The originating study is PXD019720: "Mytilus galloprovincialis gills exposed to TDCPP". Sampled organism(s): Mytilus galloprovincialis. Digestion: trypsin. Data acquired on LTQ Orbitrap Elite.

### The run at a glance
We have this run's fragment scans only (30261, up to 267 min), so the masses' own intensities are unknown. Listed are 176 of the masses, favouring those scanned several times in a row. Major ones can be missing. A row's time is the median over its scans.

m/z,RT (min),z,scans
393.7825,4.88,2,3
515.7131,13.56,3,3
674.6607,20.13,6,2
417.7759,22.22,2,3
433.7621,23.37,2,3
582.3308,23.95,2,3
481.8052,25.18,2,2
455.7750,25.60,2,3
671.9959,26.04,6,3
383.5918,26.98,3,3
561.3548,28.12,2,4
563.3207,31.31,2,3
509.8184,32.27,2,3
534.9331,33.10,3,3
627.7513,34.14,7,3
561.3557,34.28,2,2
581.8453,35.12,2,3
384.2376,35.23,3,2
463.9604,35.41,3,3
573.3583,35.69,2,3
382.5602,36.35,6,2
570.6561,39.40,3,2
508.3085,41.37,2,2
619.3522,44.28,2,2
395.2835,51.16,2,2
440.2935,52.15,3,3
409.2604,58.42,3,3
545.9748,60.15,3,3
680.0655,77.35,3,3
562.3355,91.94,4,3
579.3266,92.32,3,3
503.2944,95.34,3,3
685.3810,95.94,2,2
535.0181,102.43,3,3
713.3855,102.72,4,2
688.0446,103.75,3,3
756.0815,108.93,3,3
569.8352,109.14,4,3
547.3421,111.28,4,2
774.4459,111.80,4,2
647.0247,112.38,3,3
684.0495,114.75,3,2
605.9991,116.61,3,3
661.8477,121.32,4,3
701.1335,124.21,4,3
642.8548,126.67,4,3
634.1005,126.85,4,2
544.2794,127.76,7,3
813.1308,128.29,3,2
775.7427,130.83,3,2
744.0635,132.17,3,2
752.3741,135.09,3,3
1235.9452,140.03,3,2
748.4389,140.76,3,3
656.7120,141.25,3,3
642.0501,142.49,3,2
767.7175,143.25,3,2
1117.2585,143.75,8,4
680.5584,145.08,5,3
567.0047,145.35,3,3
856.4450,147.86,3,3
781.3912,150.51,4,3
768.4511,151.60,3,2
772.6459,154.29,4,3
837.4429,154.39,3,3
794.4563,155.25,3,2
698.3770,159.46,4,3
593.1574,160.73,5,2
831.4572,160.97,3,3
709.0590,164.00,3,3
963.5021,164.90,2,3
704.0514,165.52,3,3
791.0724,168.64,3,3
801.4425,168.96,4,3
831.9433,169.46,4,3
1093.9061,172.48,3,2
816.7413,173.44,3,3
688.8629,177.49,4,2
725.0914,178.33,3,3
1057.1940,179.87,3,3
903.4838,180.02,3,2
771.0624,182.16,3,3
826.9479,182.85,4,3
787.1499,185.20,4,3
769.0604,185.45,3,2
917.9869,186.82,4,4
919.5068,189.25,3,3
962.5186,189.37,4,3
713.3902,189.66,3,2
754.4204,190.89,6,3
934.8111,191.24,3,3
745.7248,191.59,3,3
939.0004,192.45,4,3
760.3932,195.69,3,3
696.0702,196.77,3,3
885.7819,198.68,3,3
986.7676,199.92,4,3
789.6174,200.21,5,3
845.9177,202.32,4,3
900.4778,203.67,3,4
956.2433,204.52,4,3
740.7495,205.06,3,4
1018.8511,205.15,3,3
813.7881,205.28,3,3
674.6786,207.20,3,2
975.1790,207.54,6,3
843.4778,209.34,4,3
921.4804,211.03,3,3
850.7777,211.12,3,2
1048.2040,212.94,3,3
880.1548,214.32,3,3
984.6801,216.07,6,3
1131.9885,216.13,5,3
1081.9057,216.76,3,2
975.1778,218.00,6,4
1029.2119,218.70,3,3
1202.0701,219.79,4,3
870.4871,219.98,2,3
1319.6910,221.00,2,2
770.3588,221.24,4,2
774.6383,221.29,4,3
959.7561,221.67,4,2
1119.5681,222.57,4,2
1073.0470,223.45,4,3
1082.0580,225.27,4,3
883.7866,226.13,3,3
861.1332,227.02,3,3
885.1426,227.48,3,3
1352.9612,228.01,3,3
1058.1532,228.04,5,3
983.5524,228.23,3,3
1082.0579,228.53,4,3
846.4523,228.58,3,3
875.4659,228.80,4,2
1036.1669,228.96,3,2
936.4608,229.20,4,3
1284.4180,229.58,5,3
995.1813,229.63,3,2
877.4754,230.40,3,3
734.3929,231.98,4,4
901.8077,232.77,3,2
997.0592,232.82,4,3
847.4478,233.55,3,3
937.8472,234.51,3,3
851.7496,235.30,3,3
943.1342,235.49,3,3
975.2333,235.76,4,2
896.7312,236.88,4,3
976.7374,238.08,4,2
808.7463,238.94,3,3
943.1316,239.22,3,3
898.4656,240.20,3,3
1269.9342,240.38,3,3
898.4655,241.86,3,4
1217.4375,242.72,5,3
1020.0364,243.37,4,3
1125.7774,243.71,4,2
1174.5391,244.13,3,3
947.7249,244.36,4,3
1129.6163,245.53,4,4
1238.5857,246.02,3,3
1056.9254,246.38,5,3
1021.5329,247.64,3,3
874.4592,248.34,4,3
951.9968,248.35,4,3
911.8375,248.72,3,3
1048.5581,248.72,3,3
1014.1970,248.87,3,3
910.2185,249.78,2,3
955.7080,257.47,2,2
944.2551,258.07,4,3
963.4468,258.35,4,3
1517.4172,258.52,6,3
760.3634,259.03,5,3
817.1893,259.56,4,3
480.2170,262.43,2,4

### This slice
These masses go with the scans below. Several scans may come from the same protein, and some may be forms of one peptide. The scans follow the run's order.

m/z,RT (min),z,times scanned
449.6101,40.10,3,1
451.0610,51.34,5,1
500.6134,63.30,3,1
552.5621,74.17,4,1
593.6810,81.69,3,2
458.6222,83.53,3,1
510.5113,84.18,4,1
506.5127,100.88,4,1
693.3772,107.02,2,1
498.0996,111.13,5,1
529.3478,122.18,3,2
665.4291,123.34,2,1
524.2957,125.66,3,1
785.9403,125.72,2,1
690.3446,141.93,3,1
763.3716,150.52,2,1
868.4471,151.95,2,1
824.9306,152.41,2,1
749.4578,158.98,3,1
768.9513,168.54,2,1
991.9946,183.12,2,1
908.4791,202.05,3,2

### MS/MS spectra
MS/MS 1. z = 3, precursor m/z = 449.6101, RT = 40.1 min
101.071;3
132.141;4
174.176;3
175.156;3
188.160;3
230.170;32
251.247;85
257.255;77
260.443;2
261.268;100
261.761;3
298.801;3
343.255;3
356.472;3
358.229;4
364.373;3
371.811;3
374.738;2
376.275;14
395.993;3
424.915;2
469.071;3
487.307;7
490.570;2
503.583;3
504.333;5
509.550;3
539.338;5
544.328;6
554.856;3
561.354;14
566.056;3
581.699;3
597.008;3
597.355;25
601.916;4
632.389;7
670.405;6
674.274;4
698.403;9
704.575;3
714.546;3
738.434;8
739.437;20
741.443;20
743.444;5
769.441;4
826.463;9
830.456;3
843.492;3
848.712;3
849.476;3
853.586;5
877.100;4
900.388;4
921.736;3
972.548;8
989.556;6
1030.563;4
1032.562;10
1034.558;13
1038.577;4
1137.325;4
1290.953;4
Match: [+229.1629]-IRDTAGQK[+229.1629] (prob. 99%)
From: 6-phosphogluconate dehydrogenase, decarboxylating (MGAL_10B021916, A0A8B6H4C2)
What each peak is: 101.071 Imm-Q, 230.170 tag ion, 343.255 b1, 376.275 y1, 487.307 y2-NH3, 504.333 y2, 544.328 y3-NH3, 561.354 y3, 597.355 b3-NH3, 632.389 y4, 698.403 b4-NH3, 769.441 b5-NH3, 826.463 b6-NH3, 830.456 y6-H2O, 843.492 b6

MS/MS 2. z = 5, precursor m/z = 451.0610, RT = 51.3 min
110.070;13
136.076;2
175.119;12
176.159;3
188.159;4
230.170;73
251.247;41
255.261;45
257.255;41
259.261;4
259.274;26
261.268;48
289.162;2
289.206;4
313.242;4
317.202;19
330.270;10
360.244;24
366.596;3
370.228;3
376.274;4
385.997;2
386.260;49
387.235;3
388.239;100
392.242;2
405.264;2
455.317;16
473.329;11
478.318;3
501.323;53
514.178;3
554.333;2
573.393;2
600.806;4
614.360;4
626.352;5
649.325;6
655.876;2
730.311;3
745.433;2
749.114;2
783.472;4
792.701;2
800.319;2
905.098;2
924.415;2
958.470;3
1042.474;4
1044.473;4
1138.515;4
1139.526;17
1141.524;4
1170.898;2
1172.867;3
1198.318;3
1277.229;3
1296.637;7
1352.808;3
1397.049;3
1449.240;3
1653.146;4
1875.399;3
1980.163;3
Match: [+229.1629]-SAIPK[+229.1629]PGEDDHK[+229.1629]NR (prob. 99%)
From: Reticulocalbin-3 (MGAL_10B092212B, A0A8B6GTM1)
What each peak is: 110.070 Imm-H, 175.119 y1, 230.170 tag ion, 289.162 y2, 289.206 a1, 317.202 b1, 360.244 a2, 370.228 b2-H2O, 388.239 b2, 392.242 y4 2+, 473.329 a3, 478.318 b5 2+, 501.323 b3, 514.178 int PGEDD, 783.472 y4, 1296.637 y9

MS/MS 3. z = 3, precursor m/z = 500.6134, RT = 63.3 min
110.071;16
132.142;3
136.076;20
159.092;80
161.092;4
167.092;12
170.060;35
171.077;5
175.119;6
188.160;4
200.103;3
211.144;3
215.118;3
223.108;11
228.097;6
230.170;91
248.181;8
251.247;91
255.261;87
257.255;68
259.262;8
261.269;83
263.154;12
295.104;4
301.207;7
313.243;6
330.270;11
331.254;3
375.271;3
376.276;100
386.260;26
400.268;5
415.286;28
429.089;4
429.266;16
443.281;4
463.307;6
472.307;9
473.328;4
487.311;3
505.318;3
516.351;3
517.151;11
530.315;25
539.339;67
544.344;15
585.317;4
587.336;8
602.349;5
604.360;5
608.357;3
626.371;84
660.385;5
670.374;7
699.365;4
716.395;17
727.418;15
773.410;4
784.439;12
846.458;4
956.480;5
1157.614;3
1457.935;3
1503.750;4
Match: WK[+229.1629]GDGTSYK[+229.1629] (prob. 99%)
From: Uncharacterized protein (MGAL_10B012457, A0A8B6BGR1)
What each peak is: 136.076 Imm-Y, 159.092 Imm-W, 230.170 tag ion, 376.276 y1, 516.351 a2, 530.315 int K[+229.1629]GD, 539.339 y2, 544.344 b2, 587.336 int K[+229.1629]GDG, 608.357 y3-H2O, 626.371 y3, 699.365 b4-NH3, 716.395 b4, 727.418 y4, 773.410 b5, 784.439 y5, 956.480 y7

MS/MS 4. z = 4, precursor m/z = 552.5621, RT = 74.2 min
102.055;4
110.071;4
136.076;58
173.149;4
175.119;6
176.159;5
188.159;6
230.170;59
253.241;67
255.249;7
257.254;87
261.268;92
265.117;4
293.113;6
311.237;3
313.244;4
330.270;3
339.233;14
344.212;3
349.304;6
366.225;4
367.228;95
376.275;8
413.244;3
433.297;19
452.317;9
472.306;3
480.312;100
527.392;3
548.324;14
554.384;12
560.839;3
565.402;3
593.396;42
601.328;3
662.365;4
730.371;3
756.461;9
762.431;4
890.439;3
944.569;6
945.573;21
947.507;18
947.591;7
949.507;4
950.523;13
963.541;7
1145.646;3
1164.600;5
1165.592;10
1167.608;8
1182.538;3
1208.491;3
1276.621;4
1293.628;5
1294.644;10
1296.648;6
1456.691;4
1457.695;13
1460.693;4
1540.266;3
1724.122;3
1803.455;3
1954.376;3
Match: [+229.1629]-HLIYESDTNK[+229.1629]DGK[+229.1629] (prob. 99%)
From: Reticulocalbin-3 (MGAL_10B092212B, A0A8B6GTM1)
What each peak is: 102.055 Imm-E, 110.071 Imm-H, 136.076 Imm-Y, 230.170 tag ion, 339.233 a1, 367.228 b1, 376.275 y1, 433.297 y2, 452.317 a2, 480.312 b2, 548.324 y3, 560.839 y6 2+, 565.402 a3, 593.396 b3, 756.461 b4

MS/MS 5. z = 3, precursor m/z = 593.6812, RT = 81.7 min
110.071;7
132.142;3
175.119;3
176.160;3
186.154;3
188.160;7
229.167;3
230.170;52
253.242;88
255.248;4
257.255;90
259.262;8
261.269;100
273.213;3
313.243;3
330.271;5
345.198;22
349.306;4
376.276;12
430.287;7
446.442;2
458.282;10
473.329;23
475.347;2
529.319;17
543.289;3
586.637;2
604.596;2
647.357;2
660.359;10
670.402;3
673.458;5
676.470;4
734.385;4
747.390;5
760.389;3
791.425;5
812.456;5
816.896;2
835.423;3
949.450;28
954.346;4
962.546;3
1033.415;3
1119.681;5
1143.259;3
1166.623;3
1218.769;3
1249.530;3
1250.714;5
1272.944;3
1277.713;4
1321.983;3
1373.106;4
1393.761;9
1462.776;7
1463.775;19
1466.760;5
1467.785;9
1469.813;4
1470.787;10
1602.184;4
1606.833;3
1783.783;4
Match: [+229.1629]-DIAMSSDK[+229.1629]PK[+229.1629] (prob. 99%)
From: COP9 signalosome complex subunit 7 (MGAL_10B084491, A0A8B6D2R9)
What each peak is: 230.170 tag ion, 345.198 b1, 376.276 y1, 430.287 a2, 458.282 b2, 473.329 y2, 529.319 b3, 647.357 int SSDK[+229.1629], 660.359 b4, 747.390 b5, 949.450 b7, 1119.681 y6, 1250.714 y7

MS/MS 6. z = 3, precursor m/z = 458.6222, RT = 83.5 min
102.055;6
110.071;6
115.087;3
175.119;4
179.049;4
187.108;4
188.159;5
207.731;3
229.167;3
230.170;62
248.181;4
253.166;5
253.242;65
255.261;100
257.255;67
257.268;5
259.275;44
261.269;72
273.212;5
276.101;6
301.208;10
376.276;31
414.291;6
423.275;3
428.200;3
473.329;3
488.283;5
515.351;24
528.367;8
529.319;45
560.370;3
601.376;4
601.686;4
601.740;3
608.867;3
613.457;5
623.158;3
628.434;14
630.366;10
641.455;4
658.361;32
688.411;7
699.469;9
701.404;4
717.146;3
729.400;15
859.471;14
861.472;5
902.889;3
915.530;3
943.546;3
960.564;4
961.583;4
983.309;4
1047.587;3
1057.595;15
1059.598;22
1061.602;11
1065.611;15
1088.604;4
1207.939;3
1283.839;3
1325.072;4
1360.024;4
Match: [+229.1629]-AIDEALRK[+229.1629] (prob. 99%)
From: Uncharacterized protein (MGAL_10B026612, A0A8B6GEI5)
What each peak is: 102.055 Imm-E, 230.170 tag ion, 273.212 a1, 301.208 b1, 376.276 y1, 414.291 b2, 423.275 y5 2+, 515.351 y2-NH3, 529.319 b3, 628.434 y3-NH3, 630.366 a4, 658.361 b4, 699.469 y4-NH3, 701.404 a5, 729.400 b5, 943.546 y6-NH3, 960.564 y6

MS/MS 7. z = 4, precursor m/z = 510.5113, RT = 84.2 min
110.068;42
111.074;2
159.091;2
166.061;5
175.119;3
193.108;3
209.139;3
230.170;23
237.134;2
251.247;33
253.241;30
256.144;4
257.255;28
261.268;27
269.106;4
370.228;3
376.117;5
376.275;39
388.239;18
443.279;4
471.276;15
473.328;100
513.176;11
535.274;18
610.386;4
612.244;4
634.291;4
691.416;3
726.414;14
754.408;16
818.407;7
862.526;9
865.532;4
Match: [+229.1629]-GTM[+15.9949]PWHMEDVHPK[+229.1629] (prob. 99%)
From: thiopurine S-methyltransferase (MGAL_10B062599, A0A8B6DL36)
What each peak is: 159.091 Imm-W, 209.139 int VH-CO, 230.170 tag ion, 237.134 int VH, 269.106 int HM, 370.228 b2-H2O, 376.117 int MED, 376.275 y1, 388.239 b2, 471.276 b3-CH4SO, 473.328 y2, 513.176 int HMED, 535.274 b3, 610.386 y3, 754.408 b5-CH4SO, 818.407 b5

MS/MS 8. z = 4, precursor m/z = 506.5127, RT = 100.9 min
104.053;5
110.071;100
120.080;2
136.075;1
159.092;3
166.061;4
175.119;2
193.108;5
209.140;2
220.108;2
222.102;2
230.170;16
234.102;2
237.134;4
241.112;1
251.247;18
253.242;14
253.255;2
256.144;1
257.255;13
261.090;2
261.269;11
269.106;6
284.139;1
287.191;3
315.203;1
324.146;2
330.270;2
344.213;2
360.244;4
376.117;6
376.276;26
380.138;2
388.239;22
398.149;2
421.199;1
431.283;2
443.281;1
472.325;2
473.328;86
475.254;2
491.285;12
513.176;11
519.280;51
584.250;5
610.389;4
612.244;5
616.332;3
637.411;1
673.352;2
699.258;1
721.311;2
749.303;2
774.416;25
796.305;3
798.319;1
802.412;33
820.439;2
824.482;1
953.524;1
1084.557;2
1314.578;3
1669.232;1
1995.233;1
Compared with scan 7, the neutral mass is about 15.99 Da lighter. Recurring here: scan 7's b2, y1, y2 and y3. Shifted by that mass: that scan's b3 to 519.280, b5 to 802.412.
Match: [+229.1629]-GTMPWHMEDVHPK[+229.1629] (prob. 99%)
From: thiopurine S-methyltransferase (MGAL_10B062599, A0A8B6DL36)
What each peak is: 104.053 Imm-M, 110.071 Imm-H, 159.092 Imm-W, 209.140 int VH-CO, 230.170 tag ion, 237.134 int VH, 241.112 int HM-CO, 256.144 int PW-CO, 261.090 int ME, 269.106 int HM, 284.139 int PW, 287.191 b1, 324.146 int WH, 360.244 a2, 376.117 int MED, 376.276 y1, 380.138 int HME-H2O, 388.239 b2, 398.149 int HME, 421.199 int PWH, 473.328 y2, 491.285 a3, 513.176 int HMED, 519.280 b3, 610.389 y3, 616.332 b4, 774.416 a5, 796.305 int PWHMED, 802.412 b5, 824.482 y5, 953.524 y6, 1084.557 y7, 1314.578 b9

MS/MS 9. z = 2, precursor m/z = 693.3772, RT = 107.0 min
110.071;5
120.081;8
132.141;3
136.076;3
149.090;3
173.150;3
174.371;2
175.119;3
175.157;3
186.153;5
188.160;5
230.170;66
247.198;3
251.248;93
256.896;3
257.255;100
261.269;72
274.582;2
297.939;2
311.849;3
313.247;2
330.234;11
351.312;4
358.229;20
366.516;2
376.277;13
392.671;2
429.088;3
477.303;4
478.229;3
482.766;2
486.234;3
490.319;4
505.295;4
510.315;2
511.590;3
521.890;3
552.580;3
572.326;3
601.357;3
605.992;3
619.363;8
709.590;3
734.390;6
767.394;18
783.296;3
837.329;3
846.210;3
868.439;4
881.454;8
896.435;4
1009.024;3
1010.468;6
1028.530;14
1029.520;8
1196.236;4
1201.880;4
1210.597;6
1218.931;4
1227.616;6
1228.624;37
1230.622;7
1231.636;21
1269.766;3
Match: [+229.1629]-QFFDENK[+229.1629] (prob. 99%)
From: thiopurine S-methyltransferase (MGAL_10B062599, A0A8B6DL36)
What each peak is: 120.081 Imm-F, 230.170 tag ion, 330.234 a1, 358.229 b1, 376.277 y1, 477.303 a2, 490.319 y2, 505.295 b2, 601.357 y3-H2O, 619.363 y3, 734.390 y4, 767.394 b4, 868.439 a5, 881.454 y5, 896.435 b5, 1028.530 y6

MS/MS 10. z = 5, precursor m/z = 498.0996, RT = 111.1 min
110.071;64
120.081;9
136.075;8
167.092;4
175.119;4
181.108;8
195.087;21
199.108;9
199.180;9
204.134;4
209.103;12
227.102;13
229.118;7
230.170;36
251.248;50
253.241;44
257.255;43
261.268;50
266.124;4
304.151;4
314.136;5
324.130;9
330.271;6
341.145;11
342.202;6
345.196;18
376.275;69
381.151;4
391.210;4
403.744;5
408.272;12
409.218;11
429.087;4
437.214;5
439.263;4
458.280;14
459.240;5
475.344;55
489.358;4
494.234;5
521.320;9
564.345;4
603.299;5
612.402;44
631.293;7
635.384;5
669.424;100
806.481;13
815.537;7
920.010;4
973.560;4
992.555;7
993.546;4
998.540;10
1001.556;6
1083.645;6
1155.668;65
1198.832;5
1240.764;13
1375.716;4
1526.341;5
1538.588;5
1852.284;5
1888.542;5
Match: [+229.1629]-DLK[+229.1629]PENILLDAHGHVK[+229.1629] (prob. 99%)
From: non-specific serine/threonine protein kinase (MGAL_10B066986, A0A8B6EF34)
What each peak is: 110.071 Imm-H, 167.092 int HG-CO, 181.108 int AH-CO, 195.087 int HG, 199.108 int PE-CO, 209.103 int AH, 227.102 int PE, 229.118 int LD, 230.170 tag ion, 266.124 int AHG, 324.130 int DAH, 341.145 int PEN, 342.202 int LLD, 345.196 b1, 376.275 y1, 381.151 int DAHG, 403.744 y5 2+, 408.272 b3 2+, 437.214 int LDAH, 439.263 y6 2+, 458.280 b2, 475.344 y2, 521.320 b5 2+, 612.402 y3, 669.424 y4, 806.481 y5, 815.537 b3, 992.555 y7, 1155.668 b6

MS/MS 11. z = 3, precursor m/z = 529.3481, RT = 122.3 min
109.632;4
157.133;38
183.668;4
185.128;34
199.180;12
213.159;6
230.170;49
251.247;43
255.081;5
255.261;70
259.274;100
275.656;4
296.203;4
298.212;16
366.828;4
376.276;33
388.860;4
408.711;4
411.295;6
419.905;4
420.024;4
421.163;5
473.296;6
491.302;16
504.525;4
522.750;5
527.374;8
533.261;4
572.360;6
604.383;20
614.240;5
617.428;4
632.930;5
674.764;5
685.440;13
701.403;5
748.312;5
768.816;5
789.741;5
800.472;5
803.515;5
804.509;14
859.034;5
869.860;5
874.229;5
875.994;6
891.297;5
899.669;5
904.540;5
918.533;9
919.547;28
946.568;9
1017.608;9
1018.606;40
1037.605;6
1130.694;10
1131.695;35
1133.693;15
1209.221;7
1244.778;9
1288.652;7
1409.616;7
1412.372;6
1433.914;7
Match: LAILVDK[+229.1629]IDK[+229.1629] (prob. 99%)
From: Reticulocalbin-3 (MGAL_10B092212B, A0A8B6GTM1)
What each peak is: 157.133 a2, 185.128 b2, 230.170 tag ion, 298.212 b3, 376.276 y1, 411.295 b4, 473.296 y2-H2O, 491.302 y2, 572.360 int VDK[+229.1629], 604.383 y3, 685.440 int LVDK[+229.1629], 701.403 int DK[+229.1629]ID

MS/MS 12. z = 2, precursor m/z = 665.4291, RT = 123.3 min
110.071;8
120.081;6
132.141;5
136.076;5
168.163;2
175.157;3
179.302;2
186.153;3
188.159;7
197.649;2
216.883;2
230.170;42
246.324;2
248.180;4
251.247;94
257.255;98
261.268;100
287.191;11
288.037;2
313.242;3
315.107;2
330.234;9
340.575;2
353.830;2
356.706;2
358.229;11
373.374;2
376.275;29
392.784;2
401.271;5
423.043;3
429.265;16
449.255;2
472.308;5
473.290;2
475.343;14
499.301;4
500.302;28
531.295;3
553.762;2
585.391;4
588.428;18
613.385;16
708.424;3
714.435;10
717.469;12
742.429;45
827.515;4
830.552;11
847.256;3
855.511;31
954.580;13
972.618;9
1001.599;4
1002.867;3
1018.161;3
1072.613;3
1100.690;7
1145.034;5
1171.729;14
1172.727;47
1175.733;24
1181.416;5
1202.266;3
Match: [+229.1629]-GAAALELVK[+229.1629] (prob. 99%)
From: COP9 signalosome complex subunit 7 (MGAL_10B084491, A0A8B6D2R9)
What each peak is: 230.170 tag ion, 287.191 b1, 330.234 a2, 358.229 b2, 376.275 y1, 401.271 a3, 429.265 b3, 472.308 a4, 475.343 y2, 500.302 b4, 585.391 a5, 588.428 y3, 613.385 b5, 714.435 a6, 717.469 y4, 742.429 b6, 827.515 a7, 830.552 y5, 855.511 b7, 954.580 b8, 972.618 y7

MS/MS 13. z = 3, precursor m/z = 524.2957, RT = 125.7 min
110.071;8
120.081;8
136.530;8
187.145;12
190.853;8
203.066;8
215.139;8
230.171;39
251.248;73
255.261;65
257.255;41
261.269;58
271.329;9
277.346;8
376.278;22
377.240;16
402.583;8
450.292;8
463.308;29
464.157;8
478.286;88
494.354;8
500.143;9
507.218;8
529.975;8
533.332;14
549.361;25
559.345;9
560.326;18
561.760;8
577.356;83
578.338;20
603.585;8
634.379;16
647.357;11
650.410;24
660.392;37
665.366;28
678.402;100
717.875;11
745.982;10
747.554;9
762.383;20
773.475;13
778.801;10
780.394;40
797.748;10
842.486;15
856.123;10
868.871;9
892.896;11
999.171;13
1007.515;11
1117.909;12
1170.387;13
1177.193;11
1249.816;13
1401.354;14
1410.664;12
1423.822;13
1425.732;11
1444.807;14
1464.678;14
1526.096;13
Match: [+229.1629]-FTVTIDSDSK[+229.1629] (prob. 99%)
From: Uncharacterized protein (MGAL_10B012457, A0A8B6BGR1)
What each peak is: 120.081 Imm-F, 187.145 int TI-CO, 203.066 int DS, 215.139 int TI, 230.171 tag ion, 376.278 y1, 377.240 b1, 450.292 a2, 463.308 y2, 478.286 b2, 549.361 a3, 559.345 b3-H2O, 560.326 y3-H2O, 577.356 b3, 578.338 y3, 647.357 y4-H2O, 650.410 a4, 660.392 b4-H2O, 665.366 y4, 678.402 b4, 762.383 y5-H2O, 773.475 b5-H2O, 780.394 y5

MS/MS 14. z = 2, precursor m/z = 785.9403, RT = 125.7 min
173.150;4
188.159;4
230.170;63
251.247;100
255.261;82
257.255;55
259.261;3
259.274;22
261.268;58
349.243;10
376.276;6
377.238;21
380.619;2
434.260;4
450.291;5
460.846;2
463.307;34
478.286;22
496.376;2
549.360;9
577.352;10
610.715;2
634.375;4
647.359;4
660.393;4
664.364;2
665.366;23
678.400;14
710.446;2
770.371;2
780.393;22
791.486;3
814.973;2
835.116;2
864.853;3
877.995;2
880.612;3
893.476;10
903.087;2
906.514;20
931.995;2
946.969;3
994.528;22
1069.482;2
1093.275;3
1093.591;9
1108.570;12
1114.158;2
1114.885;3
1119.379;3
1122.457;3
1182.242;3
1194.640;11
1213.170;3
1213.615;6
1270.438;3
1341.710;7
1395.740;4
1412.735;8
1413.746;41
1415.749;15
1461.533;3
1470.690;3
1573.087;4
The same neutral mass as scan 13, in a different charge state and at about the same time. Recurring here: that scan's b1, b2, b3, b4, y1, y2, y4 and y5.
Match: [+229.1629]-FTVTIDSDSK[+229.1629] (prob. 99%)
From: Uncharacterized protein (MGAL_10B012457, A0A8B6BGR1)
What each peak is: 230.170 tag ion, 349.243 a1, 376.276 y1, 377.238 b1, 450.291 a2, 463.307 y2, 478.286 b2, 549.360 a3, 577.352 b3, 647.359 y4-H2O, 660.393 b4-H2O, 665.366 y4, 678.400 b4, 780.393 y5, 791.486 b5, 893.476 y6, 906.514 b6, 994.528 y7, 1093.591 y8, 1108.570 b8, 1194.640 y9

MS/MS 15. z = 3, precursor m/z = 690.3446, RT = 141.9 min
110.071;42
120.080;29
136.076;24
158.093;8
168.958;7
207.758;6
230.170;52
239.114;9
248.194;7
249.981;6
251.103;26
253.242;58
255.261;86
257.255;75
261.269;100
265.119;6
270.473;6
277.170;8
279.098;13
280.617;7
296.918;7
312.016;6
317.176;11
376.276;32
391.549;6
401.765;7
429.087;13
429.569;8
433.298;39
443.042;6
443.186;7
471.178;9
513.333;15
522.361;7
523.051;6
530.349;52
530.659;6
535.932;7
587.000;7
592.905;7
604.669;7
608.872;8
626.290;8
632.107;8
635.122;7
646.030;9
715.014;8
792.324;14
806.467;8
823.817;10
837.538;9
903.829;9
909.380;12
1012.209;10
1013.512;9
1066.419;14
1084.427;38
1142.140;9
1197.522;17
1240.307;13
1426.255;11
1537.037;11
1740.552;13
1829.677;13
Match: DYFGAHTYELLDNPGK[+229.1629] (prob. 90%)
From: 6-phosphogluconate dehydrogenase, decarboxylating (MGAL_10B021916, A0A8B6H4C2)
What each peak is: 110.071 Imm-H, 120.080 Imm-F, 136.076 Imm-Y, 230.170 tag ion, 251.103 a2, 279.098 b2, 376.276 y1, 433.298 y2, 530.349 y3, 792.324 b7, 1066.419 b9-H2O, 1197.522 b10

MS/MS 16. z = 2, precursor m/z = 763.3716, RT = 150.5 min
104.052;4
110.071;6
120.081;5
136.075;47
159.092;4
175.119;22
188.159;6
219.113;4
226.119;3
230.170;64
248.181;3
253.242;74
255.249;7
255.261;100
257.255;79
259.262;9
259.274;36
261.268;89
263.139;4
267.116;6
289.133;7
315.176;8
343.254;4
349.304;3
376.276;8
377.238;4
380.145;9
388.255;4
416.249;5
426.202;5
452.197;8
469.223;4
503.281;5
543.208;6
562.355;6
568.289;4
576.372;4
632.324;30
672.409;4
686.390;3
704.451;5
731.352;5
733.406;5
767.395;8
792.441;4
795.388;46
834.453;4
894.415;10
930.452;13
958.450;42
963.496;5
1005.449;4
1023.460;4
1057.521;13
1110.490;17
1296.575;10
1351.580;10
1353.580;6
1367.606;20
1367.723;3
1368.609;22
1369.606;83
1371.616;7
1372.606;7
Match: [+229.1629]-WSEYYVYMR (prob. 99%)
From: Uncharacterized protein (MGAL_10B026612, A0A8B6GEI5)
What each peak is: 104.052 Imm-M, 136.075 Imm-Y, 159.092 Imm-W, 175.119 y1, 230.170 tag ion, 289.133 y2-NH3, 380.145 int SEY, 388.255 a1, 416.249 b1, 426.202 int YYV, 452.197 y3-NH3, 469.223 y3, 503.281 b2, 543.208 int SEYY, 568.289 y4, 632.324 b3, 731.352 y5, 767.395 a4, 795.388 b4, 894.415 y6, 930.452 a5, 958.450 b5, 1005.449 y7-H2O, 1023.460 y7, 1057.521 b6, 1110.490 y8

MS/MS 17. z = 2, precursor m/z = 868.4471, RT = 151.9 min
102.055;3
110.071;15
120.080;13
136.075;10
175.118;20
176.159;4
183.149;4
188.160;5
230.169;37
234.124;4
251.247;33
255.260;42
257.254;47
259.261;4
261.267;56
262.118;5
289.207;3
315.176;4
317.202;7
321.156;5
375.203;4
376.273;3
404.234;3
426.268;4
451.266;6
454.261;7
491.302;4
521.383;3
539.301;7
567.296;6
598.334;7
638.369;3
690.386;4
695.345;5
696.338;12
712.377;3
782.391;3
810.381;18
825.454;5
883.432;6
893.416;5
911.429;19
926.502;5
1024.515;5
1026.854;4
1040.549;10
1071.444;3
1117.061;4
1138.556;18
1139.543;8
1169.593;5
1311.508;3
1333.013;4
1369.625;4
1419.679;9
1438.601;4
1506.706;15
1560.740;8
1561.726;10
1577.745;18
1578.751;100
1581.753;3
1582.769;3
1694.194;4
Match: [+229.1629]-SSYENTLNFLYR (prob. 99%)
From: Fibrinogen C-terminal domain-containing protein (MGAL_10B072322, A0A8B6CPQ5)
What each peak is: 102.055 Imm-E, 120.080 Imm-F, 136.075 Imm-Y, 175.118 y1, 230.169 tag ion, 289.207 a1, 317.202 b1, 321.156 y2-NH3, 375.203 int LNF, 404.234 b2, 451.266 y3, 539.301 a3, 567.296 b3, 598.334 y4, 695.345 y5-NH3, 696.338 b4, 712.377 y5, 782.391 a5, 810.381 b5, 825.454 y6, 883.432 a6, 893.416 b6-H2O, 911.429 b6, 926.502 y7, 1024.515 b7, 1040.549 y8, 1138.556 b8, 1169.593 y9, 1419.679 y11

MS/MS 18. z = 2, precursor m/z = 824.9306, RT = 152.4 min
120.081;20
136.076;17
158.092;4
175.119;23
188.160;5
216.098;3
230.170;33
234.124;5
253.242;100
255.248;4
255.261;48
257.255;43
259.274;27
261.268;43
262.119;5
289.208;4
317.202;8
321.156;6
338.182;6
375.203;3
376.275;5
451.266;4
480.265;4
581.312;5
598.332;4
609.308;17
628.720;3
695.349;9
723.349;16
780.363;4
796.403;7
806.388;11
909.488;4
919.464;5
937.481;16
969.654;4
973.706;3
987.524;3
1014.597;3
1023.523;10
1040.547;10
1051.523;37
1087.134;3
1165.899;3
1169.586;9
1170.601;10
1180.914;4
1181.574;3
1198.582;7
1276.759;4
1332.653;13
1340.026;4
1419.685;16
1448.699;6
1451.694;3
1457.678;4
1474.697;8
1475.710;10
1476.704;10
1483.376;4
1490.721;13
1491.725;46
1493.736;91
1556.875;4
Relative to scan 17, this peptide measures about 87.03 Da lighter. The peaks in common include that scan's b1, y1, y3, y4, y8 and y9. Shifted by that mass: that scan's b3 to 480.265 (b2 here), b4 to 609.308 (b3 here), b5 to 723.349 (b4 here), b7 to 937.481 (b6 here), b8 to 1051.523 (b7 here).
Match: [+229.1629]-SYENTLNFLYR (prob. 99%)
From: Fibrinogen C-terminal domain-containing protein (MGAL_10B072322, A0A8B6CPQ5)
What each peak is: 120.081 Imm-F, 136.076 Imm-Y, 158.092 y1-NH3, 175.119 y1, 230.170 tag ion, 289.208 a1, 317.202 b1, 321.156 y2-NH3, 338.182 y2, 375.203 int LNF, 451.266 y3, 480.265 b2, 581.312 a3, 598.332 y4, 609.308 b3, 695.349 y5-NH3, 723.349 b4, 806.388 b5-H2O, 909.488 y7-NH3, 919.464 b6-H2O, 937.481 b6, 1023.523 y8-NH3, 1040.547 y8, 1051.523 b7, 1169.586 y9, 1170.601 a8, 1181.574 b8-NH3, 1198.582 b8, 1332.653 y10

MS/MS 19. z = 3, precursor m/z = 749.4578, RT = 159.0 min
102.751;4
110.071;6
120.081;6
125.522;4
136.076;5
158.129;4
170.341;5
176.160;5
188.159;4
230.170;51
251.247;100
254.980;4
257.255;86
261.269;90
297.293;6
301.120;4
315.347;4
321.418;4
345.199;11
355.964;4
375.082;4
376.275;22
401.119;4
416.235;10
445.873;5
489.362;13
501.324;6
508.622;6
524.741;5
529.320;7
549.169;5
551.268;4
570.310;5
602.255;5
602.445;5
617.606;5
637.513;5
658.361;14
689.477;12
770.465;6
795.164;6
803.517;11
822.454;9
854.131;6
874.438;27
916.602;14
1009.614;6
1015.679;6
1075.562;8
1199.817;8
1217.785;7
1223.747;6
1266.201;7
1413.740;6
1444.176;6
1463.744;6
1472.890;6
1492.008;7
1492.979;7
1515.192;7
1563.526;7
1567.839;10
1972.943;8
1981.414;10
Match: [+229.1629]-DALETDK[+229.1629]VLNSIIK[+229.1629] (prob. 99%)
From: Luciferin 4-monooxygenase (MGAL_10B089399, A0A8B6FHM2)
What each peak is: 230.170 tag ion, 345.199 b1, 376.275 y1, 416.235 b2, 489.362 y2, 501.324 a3, 529.320 b3, 602.445 y3, 658.361 b4, 689.477 y4, 803.517 y5, 874.438 b6, 916.602 y6, 1015.679 y7

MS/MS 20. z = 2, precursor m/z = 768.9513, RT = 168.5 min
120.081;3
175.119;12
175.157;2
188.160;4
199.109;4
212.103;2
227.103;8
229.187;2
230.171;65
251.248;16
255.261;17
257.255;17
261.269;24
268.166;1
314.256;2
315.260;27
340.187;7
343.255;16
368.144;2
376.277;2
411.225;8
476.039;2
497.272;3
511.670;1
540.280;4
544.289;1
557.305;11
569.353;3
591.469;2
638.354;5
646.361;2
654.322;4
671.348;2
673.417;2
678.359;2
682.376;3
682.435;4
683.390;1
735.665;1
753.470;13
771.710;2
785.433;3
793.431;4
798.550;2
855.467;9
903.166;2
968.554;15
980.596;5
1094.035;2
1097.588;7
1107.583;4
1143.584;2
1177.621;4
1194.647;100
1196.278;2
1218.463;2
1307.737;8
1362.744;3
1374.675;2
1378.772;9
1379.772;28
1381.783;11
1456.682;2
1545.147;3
Match: [+229.1629]-IPELAINPLGDR (prob. 99%)
From: Sulfhydryl light chain (MGAL_10B073907, A0A8B6CVZ3)
What each peak is: 175.119 y1, 199.109 int PE-CO, 212.103 int NP, 227.103 int PE, 230.171 tag ion, 268.166 int PLG, 315.260 a1, 340.187 int PEL, 343.255 b1, 411.225 int PELA, 540.280 y5-NH3, 557.305 y5, 569.353 b3, 638.354 int PELAIN, 654.322 y6-NH3, 671.348 y6, 682.435 b4, 753.470 b5, 855.467 y8, 968.554 y9, 980.596 b7, 1097.588 y10, 1177.621 y11-NH3, 1194.647 y11

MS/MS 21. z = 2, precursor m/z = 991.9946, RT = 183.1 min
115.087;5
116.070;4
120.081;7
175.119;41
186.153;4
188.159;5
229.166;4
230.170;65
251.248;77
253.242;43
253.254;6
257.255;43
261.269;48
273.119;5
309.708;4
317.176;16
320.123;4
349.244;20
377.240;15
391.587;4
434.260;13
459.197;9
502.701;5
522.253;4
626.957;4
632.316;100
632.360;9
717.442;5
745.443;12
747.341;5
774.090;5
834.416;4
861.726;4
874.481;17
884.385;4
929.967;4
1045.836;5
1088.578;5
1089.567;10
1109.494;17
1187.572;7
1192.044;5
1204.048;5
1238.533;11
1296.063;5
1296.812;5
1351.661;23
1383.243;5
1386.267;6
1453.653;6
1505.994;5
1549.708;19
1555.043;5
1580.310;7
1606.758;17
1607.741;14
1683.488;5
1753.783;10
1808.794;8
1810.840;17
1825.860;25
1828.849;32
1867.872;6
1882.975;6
Match: [+229.1629]-FGPTLETNFDGVWDR (prob. 99%)
From: thiopurine S-methyltransferase (MGAL_10B062599, A0A8B6DL36)
What each peak is: 120.081 Imm-F, 175.119 y1, 230.170 tag ion, 273.119 y2-NH3, 320.123 int FDG, 349.244 a1, 377.240 b1, 434.260 b2, 459.197 y3-NH3, 632.316 y5, 632.360 b4, 745.443 b5, 747.341 y6, 874.481 b6, 1089.567 b8, 1109.494 y9, 1238.533 y10, 1351.661 b10, 1549.708 y13, 1606.758 y14

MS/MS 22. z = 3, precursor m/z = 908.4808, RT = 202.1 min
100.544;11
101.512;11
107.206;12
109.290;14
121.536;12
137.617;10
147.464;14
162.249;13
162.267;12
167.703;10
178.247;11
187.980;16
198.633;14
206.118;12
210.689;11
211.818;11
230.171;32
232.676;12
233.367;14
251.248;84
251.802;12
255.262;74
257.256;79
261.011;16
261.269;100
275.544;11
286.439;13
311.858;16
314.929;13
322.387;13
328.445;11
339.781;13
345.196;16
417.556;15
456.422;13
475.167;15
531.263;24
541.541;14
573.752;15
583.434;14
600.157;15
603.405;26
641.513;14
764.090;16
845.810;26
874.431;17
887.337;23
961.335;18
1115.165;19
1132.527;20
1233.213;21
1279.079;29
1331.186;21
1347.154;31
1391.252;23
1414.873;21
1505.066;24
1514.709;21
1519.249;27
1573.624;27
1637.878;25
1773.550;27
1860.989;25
Match: [+229.1629]-DGEITEEELREWIQYVQK[+229.1629] (prob. 45%); else other (prob. 55%)
From: Reticulocalbin-3 (MGAL_10B092212B, A0A8B6GTM1), if the peptide is right
What each peak is: 230.171 tag ion, 345.196 b1, 531.263 b3, 603.405 y3, 874.431 b6, 1132.527 b8

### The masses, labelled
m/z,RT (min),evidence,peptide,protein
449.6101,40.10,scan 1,[+229.1629]-IRDTAGQK[+229.1629],"6-phosphogluconate dehydrogenase, decarboxylating (A0A8B6H4C2)"
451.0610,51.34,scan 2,[+229.1629]-SAIPK[+229.1629]PGEDDHK[+229.1629]NR,Reticulocalbin-3 (A0A8B6GTM1)
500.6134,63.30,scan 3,WK[+229.1629]GDGTSYK[+229.1629],Uncharacterized protein (A0A8B6BGR1)
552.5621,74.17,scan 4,[+229.1629]-HLIYESDTNK[+229.1629]DGK[+229.1629],Reticulocalbin-3 (A0A8B6GTM1)
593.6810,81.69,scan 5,[+229.1629]-DIAMSSDK[+229.1629]PK[+229.1629],COP9 signalosome complex subunit 7 (A0A8B6D2R9)
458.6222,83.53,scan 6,[+229.1629]-AIDEALRK[+229.1629],Uncharacterized protein (A0A8B6GEI5)
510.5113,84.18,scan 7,[+229.1629]-GTM[+15.9949]PWHMEDVHPK[+229.1629],thiopurine S-methyltransferase (A0A8B6DL36)
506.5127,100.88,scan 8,[+229.1629]-GTMPWHMEDVHPK[+229.1629],thiopurine S-methyltransferase (A0A8B6DL36)
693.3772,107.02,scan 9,[+229.1629]-QFFDENK[+229.1629],thiopurine S-methyltransferase (A0A8B6DL36)
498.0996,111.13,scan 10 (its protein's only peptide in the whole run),[+229.1629]-DLK[+229.1629]PENILLDAHGHVK[+229.1629],non-specific serine/threonine protein kinase (A0A8B6EF34) (rests on one peptide)
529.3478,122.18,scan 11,LAILVDK[+229.1629]IDK[+229.1629],Reticulocalbin-3 (A0A8B6GTM1)
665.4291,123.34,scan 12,[+229.1629]-GAAALELVK[+229.1629],COP9 signalosome complex subunit 7 (A0A8B6D2R9)
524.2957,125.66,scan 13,[+229.1629]-FTVTIDSDSK[+229.1629],Uncharacterized protein (A0A8B6BGR1)
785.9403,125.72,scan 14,[+229.1629]-FTVTIDSDSK[+229.1629],Uncharacterized protein (A0A8B6BGR1)
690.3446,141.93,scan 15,DYFGAHTYELLDNPGK[+229.1629],"6-phosphogluconate dehydrogenase, decarboxylating (A0A8B6H4C2)"
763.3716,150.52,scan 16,[+229.1629]-WSEYYVYMR,Uncharacterized protein (A0A8B6GEI5)
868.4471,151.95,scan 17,[+229.1629]-SSYENTLNFLYR,Fibrinogen C-terminal domain-containing protein (A0A8B6CPQ5)
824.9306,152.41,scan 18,[+229.1629]-SYENTLNFLYR,Fibrinogen C-terminal domain-containing protein (A0A8B6CPQ5)
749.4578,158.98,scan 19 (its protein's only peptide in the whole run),[+229.1629]-DALETDK[+229.1629]VLNSIIK[+229.1629],Luciferin 4-monooxygenase (A0A8B6FHM2) (rests on one peptide)
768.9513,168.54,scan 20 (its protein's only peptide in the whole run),[+229.1629]-IPELAINPLGDR,Sulfhydryl light chain (A0A8B6CVZ3) (rests on one peptide)
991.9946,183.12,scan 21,[+229.1629]-FGPTLETNFDGVWDR,thiopurine S-methyltransferase (A0A8B6DL36)
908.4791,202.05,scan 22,[+229.1629]-DGEITEEELREWIQYVQK[+229.1629] (only a guess),"Reticulocalbin-3 (A0A8B6GTM1), if the peptide is right"

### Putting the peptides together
- Scans 1 and 15: 2 peptides of 6-phosphogluconate dehydrogenase, decarboxylating (MGAL_10B021916, A0A8B6H4C2). These scans cover residues 300-307 and 494-509 of its 529 residues.
- Scans 2, 4 and 11: 3 peptides of Reticulocalbin-3 (MGAL_10B092212B, A0A8B6GTM1). These scans cover residues 19-32, 79-88 and 277-289 of its 320 residues. Scan 22 may belong here too.
- Scans 3, 13 and 14: 2 peptides of Uncharacterized protein (MGAL_10B012457, A0A8B6BGR1). These scans cover residues 8-16 and 85-94 of its 236 residues.
- Scans 5 and 12: 2 peptides of COP9 signalosome complex subunit 7 (MGAL_10B084491, A0A8B6D2R9). These scans cover residues 22-30 and 236-245 of its 263 residues.
- Scans 6 and 16: 2 peptides of Uncharacterized protein (MGAL_10B026612, A0A8B6GEI5). These scans cover residues 140-147 and 373-381 of its 449 residues.
- Scans 7, 8, 9 and 21: 3 peptides of thiopurine S-methyltransferase (MGAL_10B062599, A0A8B6DL36). These scans cover residues 10-22, 72-78 and 111-125 of its 214 residues.
- Scans 17 and 18: 2 peptides of Fibrinogen C-terminal domain-containing protein (MGAL_10B072322, A0A8B6CPQ5). These scans cover residues 44-55 of its 538 residues.